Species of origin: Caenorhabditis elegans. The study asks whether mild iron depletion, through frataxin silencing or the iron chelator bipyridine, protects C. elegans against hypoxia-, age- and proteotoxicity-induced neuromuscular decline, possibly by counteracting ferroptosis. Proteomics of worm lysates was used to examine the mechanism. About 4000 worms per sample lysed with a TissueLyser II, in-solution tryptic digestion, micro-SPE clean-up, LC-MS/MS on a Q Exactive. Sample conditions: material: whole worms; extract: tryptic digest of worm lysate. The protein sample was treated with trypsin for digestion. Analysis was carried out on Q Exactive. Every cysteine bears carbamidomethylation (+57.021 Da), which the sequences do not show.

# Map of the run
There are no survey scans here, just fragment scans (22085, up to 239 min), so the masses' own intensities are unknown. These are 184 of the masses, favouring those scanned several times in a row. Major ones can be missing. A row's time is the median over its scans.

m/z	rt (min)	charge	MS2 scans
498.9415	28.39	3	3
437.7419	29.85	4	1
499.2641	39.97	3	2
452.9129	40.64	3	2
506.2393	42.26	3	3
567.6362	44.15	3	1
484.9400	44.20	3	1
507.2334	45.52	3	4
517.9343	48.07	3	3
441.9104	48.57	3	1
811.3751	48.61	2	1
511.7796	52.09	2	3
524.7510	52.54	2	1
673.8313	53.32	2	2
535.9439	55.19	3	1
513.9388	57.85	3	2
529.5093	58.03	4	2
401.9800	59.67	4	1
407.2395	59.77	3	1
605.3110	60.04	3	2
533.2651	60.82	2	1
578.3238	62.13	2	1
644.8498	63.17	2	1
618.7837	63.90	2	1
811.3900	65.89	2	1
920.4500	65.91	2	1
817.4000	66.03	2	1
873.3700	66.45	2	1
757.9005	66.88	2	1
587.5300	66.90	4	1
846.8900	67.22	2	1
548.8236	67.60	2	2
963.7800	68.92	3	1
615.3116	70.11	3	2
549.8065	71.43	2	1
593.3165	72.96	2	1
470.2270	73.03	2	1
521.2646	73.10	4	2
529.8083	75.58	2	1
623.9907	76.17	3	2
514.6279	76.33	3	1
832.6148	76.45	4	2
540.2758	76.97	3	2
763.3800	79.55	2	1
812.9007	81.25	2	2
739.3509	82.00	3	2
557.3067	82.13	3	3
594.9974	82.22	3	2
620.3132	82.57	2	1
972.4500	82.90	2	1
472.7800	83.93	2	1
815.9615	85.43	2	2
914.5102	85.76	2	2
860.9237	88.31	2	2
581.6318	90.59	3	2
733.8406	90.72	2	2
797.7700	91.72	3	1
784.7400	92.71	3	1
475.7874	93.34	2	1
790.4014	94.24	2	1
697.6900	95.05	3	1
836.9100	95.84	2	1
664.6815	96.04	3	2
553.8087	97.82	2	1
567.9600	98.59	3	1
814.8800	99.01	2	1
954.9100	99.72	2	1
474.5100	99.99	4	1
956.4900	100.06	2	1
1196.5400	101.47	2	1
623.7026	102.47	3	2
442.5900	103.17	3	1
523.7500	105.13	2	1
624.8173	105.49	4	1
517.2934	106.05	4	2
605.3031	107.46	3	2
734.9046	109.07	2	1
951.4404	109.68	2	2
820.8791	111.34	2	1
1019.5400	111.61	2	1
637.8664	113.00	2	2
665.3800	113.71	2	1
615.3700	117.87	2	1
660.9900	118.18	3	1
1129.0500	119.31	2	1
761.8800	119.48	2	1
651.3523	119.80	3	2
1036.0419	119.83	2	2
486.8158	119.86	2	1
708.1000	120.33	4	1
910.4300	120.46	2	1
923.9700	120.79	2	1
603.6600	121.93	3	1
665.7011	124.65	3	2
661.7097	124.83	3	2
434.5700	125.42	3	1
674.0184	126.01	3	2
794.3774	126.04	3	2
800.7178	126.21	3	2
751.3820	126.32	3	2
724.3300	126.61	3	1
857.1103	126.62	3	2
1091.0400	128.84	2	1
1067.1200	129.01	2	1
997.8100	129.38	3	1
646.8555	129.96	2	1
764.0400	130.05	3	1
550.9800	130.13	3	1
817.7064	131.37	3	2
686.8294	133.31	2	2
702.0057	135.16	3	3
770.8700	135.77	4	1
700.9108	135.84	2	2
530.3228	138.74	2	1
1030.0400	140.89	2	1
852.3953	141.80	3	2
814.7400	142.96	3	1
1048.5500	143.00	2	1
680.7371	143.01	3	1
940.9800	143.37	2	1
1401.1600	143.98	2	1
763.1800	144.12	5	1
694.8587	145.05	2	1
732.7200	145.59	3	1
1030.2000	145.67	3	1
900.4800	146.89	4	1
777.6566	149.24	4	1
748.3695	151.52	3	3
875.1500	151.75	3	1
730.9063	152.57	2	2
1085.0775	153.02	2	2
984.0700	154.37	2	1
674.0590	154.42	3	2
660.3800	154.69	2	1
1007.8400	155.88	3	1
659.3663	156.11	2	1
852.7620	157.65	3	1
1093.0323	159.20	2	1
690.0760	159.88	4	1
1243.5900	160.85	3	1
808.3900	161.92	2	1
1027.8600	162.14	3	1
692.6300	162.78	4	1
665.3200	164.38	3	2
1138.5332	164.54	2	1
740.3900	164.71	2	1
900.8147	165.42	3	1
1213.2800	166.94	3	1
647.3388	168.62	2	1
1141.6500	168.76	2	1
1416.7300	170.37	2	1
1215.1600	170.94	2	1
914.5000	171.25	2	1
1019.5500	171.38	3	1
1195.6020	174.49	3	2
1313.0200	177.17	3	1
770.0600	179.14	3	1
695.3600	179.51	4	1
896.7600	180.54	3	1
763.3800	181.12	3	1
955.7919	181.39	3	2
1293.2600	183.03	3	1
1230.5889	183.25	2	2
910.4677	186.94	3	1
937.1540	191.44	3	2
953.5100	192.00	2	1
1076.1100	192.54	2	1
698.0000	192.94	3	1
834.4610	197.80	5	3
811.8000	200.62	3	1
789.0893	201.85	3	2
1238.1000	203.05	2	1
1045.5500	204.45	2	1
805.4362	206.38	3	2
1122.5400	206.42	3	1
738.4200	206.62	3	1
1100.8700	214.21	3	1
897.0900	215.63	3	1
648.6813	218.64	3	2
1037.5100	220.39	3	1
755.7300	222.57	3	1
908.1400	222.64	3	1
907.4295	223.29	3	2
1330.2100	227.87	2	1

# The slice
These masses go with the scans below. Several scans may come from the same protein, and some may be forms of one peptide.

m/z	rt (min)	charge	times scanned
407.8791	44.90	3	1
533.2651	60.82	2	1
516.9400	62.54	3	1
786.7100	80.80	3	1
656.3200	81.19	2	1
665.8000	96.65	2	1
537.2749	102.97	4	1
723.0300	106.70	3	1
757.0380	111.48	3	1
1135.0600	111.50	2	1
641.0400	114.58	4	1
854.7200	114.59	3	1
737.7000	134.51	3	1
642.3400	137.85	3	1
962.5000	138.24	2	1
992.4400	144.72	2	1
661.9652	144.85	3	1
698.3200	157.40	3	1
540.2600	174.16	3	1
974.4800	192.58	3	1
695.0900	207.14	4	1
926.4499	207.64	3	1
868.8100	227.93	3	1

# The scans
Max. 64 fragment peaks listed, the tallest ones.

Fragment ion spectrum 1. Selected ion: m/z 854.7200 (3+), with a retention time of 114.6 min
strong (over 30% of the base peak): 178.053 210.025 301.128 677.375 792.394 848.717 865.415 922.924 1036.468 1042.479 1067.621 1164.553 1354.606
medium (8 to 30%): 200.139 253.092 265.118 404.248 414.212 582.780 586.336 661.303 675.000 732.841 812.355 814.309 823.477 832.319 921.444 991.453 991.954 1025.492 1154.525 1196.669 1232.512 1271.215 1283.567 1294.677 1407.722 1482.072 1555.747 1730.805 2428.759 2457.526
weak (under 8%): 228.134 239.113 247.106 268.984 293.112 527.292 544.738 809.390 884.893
Peptide: EYWTHDPYSAFKDEDGNIFAR as its M+1 isotope (prob. 0.90)
Assignments: 200.139 is int(NI-CO), 228.134 is int(NI), 239.113 is int(TH), 253.092 is int(HD), 265.118 is a2+, 293.112 is b2+, 582.780 is y10++, 677.375 is y6+, 792.394 is y7+, 812.355 is b13-NH3++, 814.309 is b6-H2O+, 832.319 is b6+, 848.717 is p-NH3+++, 865.415 is y15++, 921.444 is y8+, 922.924 is y16++, 991.453 is y17++, 991.954 is y17++ 13C, 1036.468 is y9+, 1164.553 is y10+, 1232.512 is b10-H2O+

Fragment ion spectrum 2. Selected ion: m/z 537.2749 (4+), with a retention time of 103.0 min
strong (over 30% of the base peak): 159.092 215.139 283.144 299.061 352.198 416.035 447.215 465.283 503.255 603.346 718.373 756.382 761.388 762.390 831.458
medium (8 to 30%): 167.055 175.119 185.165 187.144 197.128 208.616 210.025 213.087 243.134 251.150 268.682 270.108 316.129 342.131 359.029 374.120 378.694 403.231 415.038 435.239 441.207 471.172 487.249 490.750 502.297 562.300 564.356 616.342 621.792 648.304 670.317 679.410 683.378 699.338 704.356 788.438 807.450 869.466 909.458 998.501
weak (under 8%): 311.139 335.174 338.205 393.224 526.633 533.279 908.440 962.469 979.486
Peptide: TIHIVWGPDEEIGHINGMK (prob. 0.99)
Assignments: 159.092 is immonium W, 187.144 is a2+, 197.128 is b2-H2O+, 215.139 is b2+, 270.108 is int(GPD), 335.174 is y3+, 342.131 is int(PDE), 352.198 is b3+, 374.120 is int(DEE), 378.694 is y7++, 435.239 is y8++, 447.215 is y12+++, 465.283 is b4+, 471.172 is int(PDEE), 490.750 is y9-H2O++, 562.300 is y5+, 564.356 is b5+, 621.792 is y11++, 670.317 is y12++, 756.382 is y7+, 807.450 is b7+, 869.466 is y8+, 998.501 is y9+

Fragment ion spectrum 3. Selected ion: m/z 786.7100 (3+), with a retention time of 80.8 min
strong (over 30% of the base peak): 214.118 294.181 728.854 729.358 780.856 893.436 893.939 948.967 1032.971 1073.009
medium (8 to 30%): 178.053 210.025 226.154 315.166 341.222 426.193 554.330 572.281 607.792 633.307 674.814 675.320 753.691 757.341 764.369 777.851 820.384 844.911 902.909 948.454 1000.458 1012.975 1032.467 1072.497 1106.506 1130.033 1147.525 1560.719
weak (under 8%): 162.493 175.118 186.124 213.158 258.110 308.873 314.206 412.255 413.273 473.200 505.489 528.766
Peptide: VNTEQ[+0.9840]PKPDYEACRDFLFK (prob. 0.95)
Assignments: 186.124 is a2+, 214.118 is b2+, 226.154 is int(PK), 294.181 is y2+, 315.166 is b3+, 426.193 is b4-H2O+, 528.766 is y8++, 554.330 is y4+, 674.814 is y10++, 780.856 is y12++, 844.911 is y13++, 893.436 is y14++, 893.939 is y14++ 13C, 902.909 is b15++, 948.967 is y15-H2O++, 1032.971 is b17++, 1073.009 is y17++, 1106.506 is b18++, 1130.033 is y18++, 1560.719 is y12+

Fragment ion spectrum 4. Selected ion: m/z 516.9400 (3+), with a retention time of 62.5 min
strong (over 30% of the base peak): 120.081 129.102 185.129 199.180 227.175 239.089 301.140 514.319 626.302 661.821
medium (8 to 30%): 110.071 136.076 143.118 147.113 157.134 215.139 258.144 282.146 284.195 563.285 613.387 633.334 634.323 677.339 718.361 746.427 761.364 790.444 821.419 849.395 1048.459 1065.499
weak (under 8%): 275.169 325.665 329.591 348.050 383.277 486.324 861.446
Peptide: LIASVDEFRNEQK (prob. 0.99)
Assignments: 120.081 is immonium F, 129.102 is y1-H2O+, 147.113 is y1+, 157.134 is int(IA-CO), 185.129 is int(IA), 199.180 is a2+, 227.175 is b2+, 258.144 is y2-NH3+, 275.169 is y2+, 626.302 is y10++, 661.821 is y11++, 718.361 is y12++, 821.419 is y6+, 1048.459 is y8-NH3+, 1065.499 is y8+

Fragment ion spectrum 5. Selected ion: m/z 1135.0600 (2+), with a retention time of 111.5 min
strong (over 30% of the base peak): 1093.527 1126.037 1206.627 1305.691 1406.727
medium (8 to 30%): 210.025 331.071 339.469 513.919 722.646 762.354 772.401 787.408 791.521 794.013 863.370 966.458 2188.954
Peptide: FTAGDFSHTVIQNVSQAQYR (prob. 0.90)
Assignments: 772.401 is y13++, 863.370 is b8+, 966.458 is b18++, 1093.527 is y9+, 1126.037 is p-H2O++, 1206.627 is y10+, 1305.691 is y11+, 1406.727 is y12+

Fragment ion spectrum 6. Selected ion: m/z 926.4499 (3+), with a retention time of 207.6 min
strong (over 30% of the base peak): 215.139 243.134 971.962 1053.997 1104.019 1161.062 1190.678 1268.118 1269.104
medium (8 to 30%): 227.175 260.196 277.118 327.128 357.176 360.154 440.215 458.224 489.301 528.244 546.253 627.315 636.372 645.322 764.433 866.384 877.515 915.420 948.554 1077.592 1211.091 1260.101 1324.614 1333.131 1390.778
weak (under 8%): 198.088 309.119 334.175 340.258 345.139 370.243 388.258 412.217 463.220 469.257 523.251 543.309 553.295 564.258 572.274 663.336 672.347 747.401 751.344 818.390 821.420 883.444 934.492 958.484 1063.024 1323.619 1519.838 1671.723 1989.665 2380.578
Peptide: IENTLTYIVTELDEMEREEFFR (prob. 0.90)
Assignments: 215.139 is a2+, 243.134 is b2+, 327.128 is int(ENT-H2O), 345.139 is int(ENT), 357.176 is b3+, 440.215 is b4-H2O+, 458.224 is b4+, 469.257 is y3+, 553.295 is b5-H2O+, 572.274 is y8++, 672.347 is b6+, 818.390 is b7-NH3+, 883.444 is y6+, 915.420 is y14++, 971.962 is y15++, 1104.019 is y17++, 1211.091 is y19++, 1268.118 is y20++, 1323.619 is y21-H2O++

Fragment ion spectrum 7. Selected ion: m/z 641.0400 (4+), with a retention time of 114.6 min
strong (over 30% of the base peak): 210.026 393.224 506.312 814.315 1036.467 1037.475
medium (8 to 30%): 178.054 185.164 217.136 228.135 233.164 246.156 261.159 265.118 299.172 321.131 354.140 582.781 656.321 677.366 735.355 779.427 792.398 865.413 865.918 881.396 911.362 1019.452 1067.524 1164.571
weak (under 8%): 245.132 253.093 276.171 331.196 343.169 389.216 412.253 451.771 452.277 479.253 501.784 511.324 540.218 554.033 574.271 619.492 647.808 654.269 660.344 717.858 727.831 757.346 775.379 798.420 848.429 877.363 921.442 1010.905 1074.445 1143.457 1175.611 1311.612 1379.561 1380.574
Peptide: EYWTHDPYSAFKDEDGNIFAR (prob. 0.99)
Assignments: 228.135 is int(NI), 233.164 is int(IF-CO), 246.156 is y2+, 253.093 is int(HD), 261.159 is int(IF), 265.118 is a2+, 276.171 is int(FK), 354.140 is int(THD), 393.224 is y3+, 506.312 is y4+, 540.218 is int(WTHD), 574.271 is y10-NH3++, 582.781 is y10++, 647.808 is y11-NH3++, 656.321 is y11++, 660.344 is y6-NH3+, 677.366 is y6+, 735.355 is y13++, 775.379 is y7-NH3+, 792.398 is y7+, 814.315 is b6-H2O+, 865.413 is y15++, 865.918 is y15++ 13C, 911.362 is b7-H2O+, 921.442 is y8+, 1019.452 is y9-NH3+, 1036.467 is y9+, 1074.445 is b8-H2O+, 1164.571 is y10+, 1311.612 is y11+, 1379.561 is b11-H2O+, 1380.574 is b11-H2O+ 13C

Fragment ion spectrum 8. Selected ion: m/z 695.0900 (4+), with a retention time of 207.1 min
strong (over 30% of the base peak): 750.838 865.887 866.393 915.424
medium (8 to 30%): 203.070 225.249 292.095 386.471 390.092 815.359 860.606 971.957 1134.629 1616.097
Peptide: IENTLTYIVTELDEMEREEFFR (prob. 0.60)
Assignments: 750.838 is y11++, 815.359 is y12++, 865.887 is y13++, 866.393 is y13++ 13C, 915.424 is y14++, 971.957 is y15++

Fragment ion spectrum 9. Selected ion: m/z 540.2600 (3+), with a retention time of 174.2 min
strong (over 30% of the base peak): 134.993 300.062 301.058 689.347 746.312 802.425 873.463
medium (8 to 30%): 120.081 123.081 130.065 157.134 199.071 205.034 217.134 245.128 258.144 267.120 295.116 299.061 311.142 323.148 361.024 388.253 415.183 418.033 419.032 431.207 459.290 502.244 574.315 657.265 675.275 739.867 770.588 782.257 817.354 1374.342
Peptide: EDPFWAAIDDALQK (prob. 0.99)
Assignments: 120.081 is immonium F, 217.134 is int(PF-CO), 245.128 is int(PF), 258.144 is y2-NH3+, 388.253 is y3+, 415.183 is int(AIDD), 431.207 is int(PFW), 459.290 is y4+, 502.244 is int(PFWA), 574.315 is y5+, 657.265 is b5-H2O+, 675.275 is b5+, 689.347 is y6+, 746.312 is b6+, 802.425 is y7+, 817.354 is b7+, 873.463 is y8+

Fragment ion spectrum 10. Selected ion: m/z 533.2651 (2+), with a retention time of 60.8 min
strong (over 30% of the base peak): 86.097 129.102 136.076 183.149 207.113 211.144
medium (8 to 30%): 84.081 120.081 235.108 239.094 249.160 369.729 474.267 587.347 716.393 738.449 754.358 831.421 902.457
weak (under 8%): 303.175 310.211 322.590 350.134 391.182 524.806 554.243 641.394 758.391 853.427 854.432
Peptide: YADELGIER (prob. 0.99)
Assignments: 86.097 is immonium L/I, 136.076 is immonium Y, 207.113 is a2+, 235.108 is b2+, 350.134 is b3+, 474.267 is y4+, 587.347 is y5+, 716.393 is y6+, 831.421 is y7+, 902.457 is y8+

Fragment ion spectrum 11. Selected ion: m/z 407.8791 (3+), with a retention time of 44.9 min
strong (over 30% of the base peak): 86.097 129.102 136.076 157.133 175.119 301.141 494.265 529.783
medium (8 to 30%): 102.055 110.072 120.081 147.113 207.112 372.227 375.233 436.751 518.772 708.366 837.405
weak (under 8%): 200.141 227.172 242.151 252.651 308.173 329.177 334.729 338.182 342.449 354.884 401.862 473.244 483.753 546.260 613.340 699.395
Peptide: YADELGIERR (prob. 0.95)
Assignments: 86.097 is immonium L/I, 102.055 is immonium E, 136.076 is immonium Y, 175.119 is y1+, 207.112 is a2+, 372.227 is y6++, 436.751 is y7++, 494.265 is y8++, 529.783 is y9++, 613.340 is y5-NH3+

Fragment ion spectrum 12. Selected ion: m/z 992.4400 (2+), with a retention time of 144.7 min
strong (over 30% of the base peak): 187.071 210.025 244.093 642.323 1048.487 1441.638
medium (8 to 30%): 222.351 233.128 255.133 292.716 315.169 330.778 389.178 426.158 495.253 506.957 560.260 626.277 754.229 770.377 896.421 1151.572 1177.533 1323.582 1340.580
Peptide: EAGEGVTYEFMQFSNFK (prob. 0.90)
Assignments: 187.071 is int(GE), 244.093 is int(GEG), 426.158 is b5-H2O+, 495.253 is y4+, 626.277 is b7-H2O+, 642.323 is y5+, 770.377 is y6+, 1048.487 is y8+, 1177.533 is y9+, 1340.580 is y10+, 1441.638 is y11+

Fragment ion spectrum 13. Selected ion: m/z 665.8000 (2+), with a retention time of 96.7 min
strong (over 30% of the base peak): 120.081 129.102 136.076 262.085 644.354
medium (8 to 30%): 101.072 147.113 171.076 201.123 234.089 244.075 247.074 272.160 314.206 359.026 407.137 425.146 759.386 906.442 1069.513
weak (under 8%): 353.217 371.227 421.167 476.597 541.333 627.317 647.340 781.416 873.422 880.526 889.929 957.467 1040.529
Peptide: CTYFDPIMQR (prob. 0.90)
Assignments: 101.072 is immonium Q, 120.081 is immonium F, 136.076 is immonium Y, 234.089 is a2+, 244.075 is b2-H2O+, 262.085 is b2+, 407.137 is b3-H2O+, 425.146 is b3+, 627.317 is y5-NH3+, 644.354 is y5+, 759.386 is y6+, 906.442 is y7+, 1069.513 is y8+

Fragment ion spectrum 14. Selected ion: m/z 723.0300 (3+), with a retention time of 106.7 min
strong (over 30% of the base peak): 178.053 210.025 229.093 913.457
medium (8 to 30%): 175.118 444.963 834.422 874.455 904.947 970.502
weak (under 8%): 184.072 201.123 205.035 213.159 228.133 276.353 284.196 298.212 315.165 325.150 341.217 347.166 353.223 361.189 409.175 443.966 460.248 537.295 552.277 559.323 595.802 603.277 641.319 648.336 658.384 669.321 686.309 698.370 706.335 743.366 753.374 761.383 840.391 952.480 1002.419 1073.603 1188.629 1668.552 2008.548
Peptide: NNLGTFQGFDAKDTVVIGDR (prob. 0.99)
Assignments: 175.118 is y1+, 229.093 is b2+, 315.165 is int(DAK), 325.150 is b3-NH3+, 347.166 is y3+, 460.248 is y4+, 537.295 is y10++, 559.323 is y5+, 658.384 is y6+, 834.422 is y15++, 874.455 is y8+, 904.947 is y17-NH3++, 913.457 is y17++, 1073.603 is y10+, 1188.629 is y11+

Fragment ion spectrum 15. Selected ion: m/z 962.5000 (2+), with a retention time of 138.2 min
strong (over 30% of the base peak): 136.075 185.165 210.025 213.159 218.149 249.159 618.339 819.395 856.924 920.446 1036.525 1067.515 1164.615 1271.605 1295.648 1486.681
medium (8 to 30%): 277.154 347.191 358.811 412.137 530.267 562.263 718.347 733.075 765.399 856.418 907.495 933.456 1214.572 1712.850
Peptide: VLMGEVMKEAAFSLAEAK (prob. 0.99)
Assignments: 185.165 is a2+, 213.159 is b2+, 218.149 is y2+, 347.191 is y3+, 530.267 is b5+, 618.339 is y6+, 765.399 is y7+, 856.418 is y16++, 856.924 is y16++ 13C, 907.495 is y9+, 1036.525 is y10+, 1164.615 is y11+, 1295.648 is y12+
Looks chimeric with: IYYNTGFFTTGVDNWK (2+), giving 277.154 is b2+, 562.263 is y4+, 718.347 is y6+, 819.395 is y7+, 920.446 is y8+, 1067.515 is y9+, 1214.572 is y10+, 1271.605 is y11+, 1486.681 is y13+

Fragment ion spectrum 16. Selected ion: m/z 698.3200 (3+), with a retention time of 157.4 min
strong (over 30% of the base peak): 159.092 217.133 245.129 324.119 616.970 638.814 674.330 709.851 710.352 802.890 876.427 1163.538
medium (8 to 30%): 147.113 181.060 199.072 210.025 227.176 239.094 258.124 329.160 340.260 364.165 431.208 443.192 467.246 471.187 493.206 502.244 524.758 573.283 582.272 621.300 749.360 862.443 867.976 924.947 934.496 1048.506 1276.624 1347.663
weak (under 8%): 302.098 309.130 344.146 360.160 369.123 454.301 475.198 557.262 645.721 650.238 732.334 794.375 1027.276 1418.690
Compared with scan 9, this peptide measures about 474.18 Da heavier. Moved by the same mass: that scan's y3+ to 862.443 (y7+ here), y5+ to 1048.506 (y9+ here), y6+ to 1163.538 (y10+ here), y7+ to 1276.624 (y11+ here), y8+ to 1347.663 (y12+ here).
Peptide: EDPFWAAIDDALQKEGCK (prob. 0.90)
Assignments: 147.113 is y1+, 159.092 is immonium W, 217.133 is int(PF-CO), 245.129 is int(PF), 258.124 is int(WA), 302.098 is int(DDA), 324.119 is b3-H2O+, 329.160 is int(WAA), 344.146 is int(IDD), 364.165 is y3+, 431.208 is int(PFW), 467.246 is y8++, 471.187 is b4-H2O+, 475.198 is y4-H2O+, 493.206 is y4+, 502.244 is int(PFWA), 524.758 is y9++, 573.283 is int(PFWAA), 582.272 is y10++, 616.970 is y16+++, 621.300 is y5+, 638.814 is y11++, 674.330 is y12++, 709.851 is y13++, 710.352 is y13++ 13C, 732.334 is y6-NH3+, 749.360 is y6+, 794.375 is y14-NH3++, 802.890 is y14++, 862.443 is y7+, 876.427 is y15++, 924.947 is y16++, 1048.506 is y9+, 1163.538 is y10+, 1276.624 is y11+, 1347.663 is y12+, 1418.690 is y13+

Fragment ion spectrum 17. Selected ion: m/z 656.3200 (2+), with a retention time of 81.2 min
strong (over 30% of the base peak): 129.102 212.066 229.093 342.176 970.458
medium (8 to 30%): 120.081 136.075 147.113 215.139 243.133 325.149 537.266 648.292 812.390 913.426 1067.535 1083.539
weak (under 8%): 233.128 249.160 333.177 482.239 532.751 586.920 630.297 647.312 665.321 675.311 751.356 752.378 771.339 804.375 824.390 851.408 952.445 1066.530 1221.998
Peptide: NNLGTFQGFDAK (prob. 0.99)
Assignments: 120.081 is immonium F, 129.102 is y1-H2O+, 147.113 is y1+, 212.066 is b2-NH3+, 229.093 is b2+, 325.149 is b3-NH3+, 333.177 is y3+, 342.176 is b3+, 482.239 is b5-H2O+, 537.266 is y5+, 647.312 is b6+, 648.292 is y6-NH3+, 665.321 is y6+, 812.390 is y7+, 913.426 is y8+, 952.445 is y9-H2O+, 970.458 is y9+, 1066.530 is y10-NH3+, 1083.539 is y10+

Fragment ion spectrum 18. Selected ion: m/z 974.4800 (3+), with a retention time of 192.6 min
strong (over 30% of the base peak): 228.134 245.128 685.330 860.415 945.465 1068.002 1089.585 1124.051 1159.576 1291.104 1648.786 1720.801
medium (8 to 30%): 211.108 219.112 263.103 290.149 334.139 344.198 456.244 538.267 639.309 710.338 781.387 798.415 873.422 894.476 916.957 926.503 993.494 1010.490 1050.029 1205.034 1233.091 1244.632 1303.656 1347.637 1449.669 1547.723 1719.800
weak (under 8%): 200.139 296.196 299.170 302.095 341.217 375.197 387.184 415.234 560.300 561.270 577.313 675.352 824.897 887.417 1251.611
Peptide: LNIDFALDEGIATEDDVYKIFYAER as its M+1 isotope (prob. 0.99)
Assignments: 200.139 is a2+, 211.108 is b2-NH3+, 219.112 is int(FA), 228.134 is b2+, 263.103 is int(DF), 334.139 is int(DFA), 341.217 is b3+, 375.197 is y3+, 456.244 is b4+, 538.267 is y4+, 685.330 is y5+, 781.387 is y6-NH3+, 798.415 is y6+, 824.897 is y13++, 860.415 is y14++, 916.957 is y15++, 926.503 is y7+, 945.465 is y16++, 1089.585 is y8+, 1124.051 is y19++, 1159.576 is y20++, 1233.091 is y21++, 1303.656 is y10+, 1547.723 is y12+, 1648.786 is y13+, 1719.800 is y14+, 1720.801 is y14+ 13C

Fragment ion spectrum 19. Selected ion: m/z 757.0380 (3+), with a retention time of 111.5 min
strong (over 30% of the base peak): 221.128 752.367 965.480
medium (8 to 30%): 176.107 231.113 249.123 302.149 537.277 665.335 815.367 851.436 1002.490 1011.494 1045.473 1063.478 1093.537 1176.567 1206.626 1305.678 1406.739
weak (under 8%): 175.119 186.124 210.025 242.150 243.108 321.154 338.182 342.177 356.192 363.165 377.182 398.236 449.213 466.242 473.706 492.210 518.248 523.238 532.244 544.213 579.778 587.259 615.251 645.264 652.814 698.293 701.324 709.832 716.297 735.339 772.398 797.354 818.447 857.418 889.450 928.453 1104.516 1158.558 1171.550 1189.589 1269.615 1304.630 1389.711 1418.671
The same neutral mass as scan 5, in a different charge state and at about the same time. The peaks in common include scan 5's y9+, y10+, y11+, y12+ and y13++.
Peptide: FTAGDFSHTVIQNVSQAQYR (prob. 0.99)
Assignments: 175.119 is y1+, 221.128 is a2+, 231.113 is b2-H2O+, 242.150 is int(IQ), 243.108 is int(QN), 249.123 is b2+, 302.149 is b3-H2O+, 321.154 is y2-NH3+, 338.182 is y2+, 342.177 is int(QNV), 356.192 is int(IQN), 363.165 is int(AQY), 377.182 is b4+, 449.213 is y3-NH3+, 466.242 is y3+, 473.706 is b9-H2O++, 492.210 is b5+, 523.238 is b10-H2O++, 532.244 is b10++, 537.277 is y4+, 579.778 is b11-H2O++, 652.814 is b12++, 665.335 is y5+, 701.324 is b13-NH3++, 709.832 is b13++, 735.339 is y6-NH3+, 752.367 is y6+, 772.398 is y13++, 851.436 is y7+, 889.450 is y15++, 965.480 is y8+, 1002.490 is y18-NH3++, 1045.473 is b10-H2O+, 1063.478 is b10+, 1093.537 is y9+, 1158.558 is b11-H2O+, 1176.567 is b11+, 1189.589 is y10-NH3+, 1206.626 is y10+, 1304.630 is b12+, 1305.678 is y11+, 1389.711 is y12-NH3+, 1406.739 is y12+, 1418.671 is b13+

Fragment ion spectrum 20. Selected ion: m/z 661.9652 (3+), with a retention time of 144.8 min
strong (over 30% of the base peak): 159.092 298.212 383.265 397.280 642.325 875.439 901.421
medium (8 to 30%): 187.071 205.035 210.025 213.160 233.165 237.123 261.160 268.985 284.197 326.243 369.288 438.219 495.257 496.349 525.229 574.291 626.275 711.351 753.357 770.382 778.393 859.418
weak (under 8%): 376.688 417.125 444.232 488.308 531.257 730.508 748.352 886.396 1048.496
Same neutral mass as scan 12, at another charge and at about the same time. The peaks in common include scan 12's y4+, y5+, y6+ and y8+.
Peptide: EAGEGVTYEFMQFSNFK (prob. 0.90)
Assignments: 376.688 is y6-H2O++, 495.257 is y4+, 525.229 is b6-H2O+, 626.275 is b7-H2O+, 642.325 is y5+, 753.357 is y6-NH3+, 770.382 is y6+, 901.421 is y7+, 1048.496 is y8+

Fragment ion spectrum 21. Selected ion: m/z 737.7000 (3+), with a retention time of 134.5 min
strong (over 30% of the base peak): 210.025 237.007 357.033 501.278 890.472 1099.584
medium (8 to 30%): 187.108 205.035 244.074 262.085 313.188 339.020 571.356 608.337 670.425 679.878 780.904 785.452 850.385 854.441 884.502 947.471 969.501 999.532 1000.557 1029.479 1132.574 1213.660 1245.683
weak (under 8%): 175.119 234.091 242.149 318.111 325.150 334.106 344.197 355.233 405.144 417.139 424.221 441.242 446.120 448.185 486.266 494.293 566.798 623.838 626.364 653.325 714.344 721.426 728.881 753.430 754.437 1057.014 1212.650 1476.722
Peptide: VSMDAFSDLLNQGGFKPTQR (prob. 0.99)
Assignments: 175.119 is y1+, 187.108 is b2+, 318.111 is int(MDA), 334.106 is int(SMD), 405.144 is int(SMDA), 501.278 is y4+, 566.798 is y10++, 679.878 is y12++, 728.881 is y13-NH3++, 780.904 is y14++, 854.441 is y15++, 890.472 is y8+, 947.471 is y17++, 1132.574 is y10+, 1245.683 is y11+
Looks chimeric with: QALQLAQPTGSIDVDVSPVLR (3+), giving 313.188 is b3+, 441.242 is b4+, 571.356 is y5+, 670.425 is y6+, 785.452 is y7+

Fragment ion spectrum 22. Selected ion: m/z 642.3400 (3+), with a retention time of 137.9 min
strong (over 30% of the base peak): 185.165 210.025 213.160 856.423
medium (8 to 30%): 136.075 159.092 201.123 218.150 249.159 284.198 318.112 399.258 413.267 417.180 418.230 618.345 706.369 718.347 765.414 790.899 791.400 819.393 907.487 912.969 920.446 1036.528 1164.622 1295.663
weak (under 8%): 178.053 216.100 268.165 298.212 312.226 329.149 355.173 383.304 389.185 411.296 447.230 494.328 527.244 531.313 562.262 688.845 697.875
Peptide: VLMGEVMKEAAFSLAEAK as its M+1 isotope (prob. 0.99)
Assignments: 185.165 is a2+, 201.123 is y2-NH3+, 213.160 is b2+, 218.150 is y2+, 318.112 is int(MGE), 389.185 is int(MKE), 417.180 is int(MGEV), 418.230 is y4+, 531.313 is y5+, 618.345 is y6+, 697.875 is y13++, 765.414 is y7+, 790.899 is y15++, 791.400 is y15++ 13C, 856.423 is y16++, 907.487 is y9+, 912.969 is y17++, 1036.528 is y10+, 1164.622 is y11+, 1295.663 is y12+

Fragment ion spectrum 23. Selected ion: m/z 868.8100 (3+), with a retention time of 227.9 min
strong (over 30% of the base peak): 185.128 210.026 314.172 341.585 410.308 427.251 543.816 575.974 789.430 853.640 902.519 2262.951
Peptide: AIELLVELATLQTCFITLDEAIK (prob. 0.60)
Assignments: 185.128 is b2+, 314.172 is b3+, 427.251 is b4+, 789.430 is y7+, 902.519 is y8+

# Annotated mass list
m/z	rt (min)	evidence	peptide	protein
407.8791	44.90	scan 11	YADELGIERR	C06A6.4
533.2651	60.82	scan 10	YADELGIER	C06A6.4
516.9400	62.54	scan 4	LIASVDEFRNEQK	C06A6.4
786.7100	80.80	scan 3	VNTEQ[+0.9840]PKPDYEACRDFLFK	C06A6.4
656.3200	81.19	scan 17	NNLGTFQGFDAK	asp-14
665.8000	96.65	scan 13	CTYFDPIMQR	asp-14
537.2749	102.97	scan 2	TIHIVWGPDEEIGHINGMK	C06A6.4
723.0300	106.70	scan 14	NNLGTFQGFDAKDTVVIGDR	asp-14
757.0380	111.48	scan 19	FTAGDFSHTVIQNVSQAQYR	vha-14
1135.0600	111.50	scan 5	FTAGDFSHTVIQNVSQAQYR	vha-14
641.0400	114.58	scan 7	EYWTHDPYSAFKDEDGNIFAR	C06A6.4
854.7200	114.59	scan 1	EYWTHDPYSAFKDEDGNIFAR as its M+1 isotope	C06A6.4
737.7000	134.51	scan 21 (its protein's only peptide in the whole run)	VSMDAFSDLLNQGGFKPTQR	dnj-25 (rests on one peptide)
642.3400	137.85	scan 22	VLMGEVMKEAAFSLAEAK as its M+1 isotope	vha-14
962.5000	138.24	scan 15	VLMGEVMKEAAFSLAEAK	vha-14
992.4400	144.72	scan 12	EAGEGVTYEFMQFSNFK	C06A6.4
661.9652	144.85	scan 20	EAGEGVTYEFMQFSNFK	C06A6.4
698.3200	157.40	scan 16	EDPFWAAIDDALQKEGCK	C06A6.4
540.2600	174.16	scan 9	EDPFWAAIDDALQK	C06A6.4
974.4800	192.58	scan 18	LNIDFALDEGIATEDDVYKIFYAER as its M+1 isotope	C06A6.4
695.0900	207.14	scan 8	IENTLTYIVTELDEMEREEFFR (uncertain)	vha-14, if the peptide is right
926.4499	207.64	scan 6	IENTLTYIVTELDEMEREEFFR	vha-14
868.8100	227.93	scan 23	AIELLVELATLQTCFITLDEAIK (uncertain)	vha-14, if the peptide is right

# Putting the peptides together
- Scans 1, 2, 3, 4, 7, 9, 10, 11, 12, 16, 18 and 20: 10 peptides of N-acyl-aliphatic-L-amino acid amidohydrolase (C06A6.4, Q17686). These scans cover residues 16-44, 83-103, 133-151, 162-186, 217-229, 291-307 and 315-332 of its 397 residues.
- Scans 5, 6, 15, 19 and 22: 3 peptides of V-type proton ATPase subunit D (vha-14, P34462). These scans cover residues 58-95 and 182-203 of its 257 residues. Scans 8 and 23 may belong here too.
- Scans 13, 14 and 17: 3 peptides of Peptidase A1 domain-containing protein (asp-14, Q94271). These scans cover residues 106-125 and 347-356 of its 366 residues.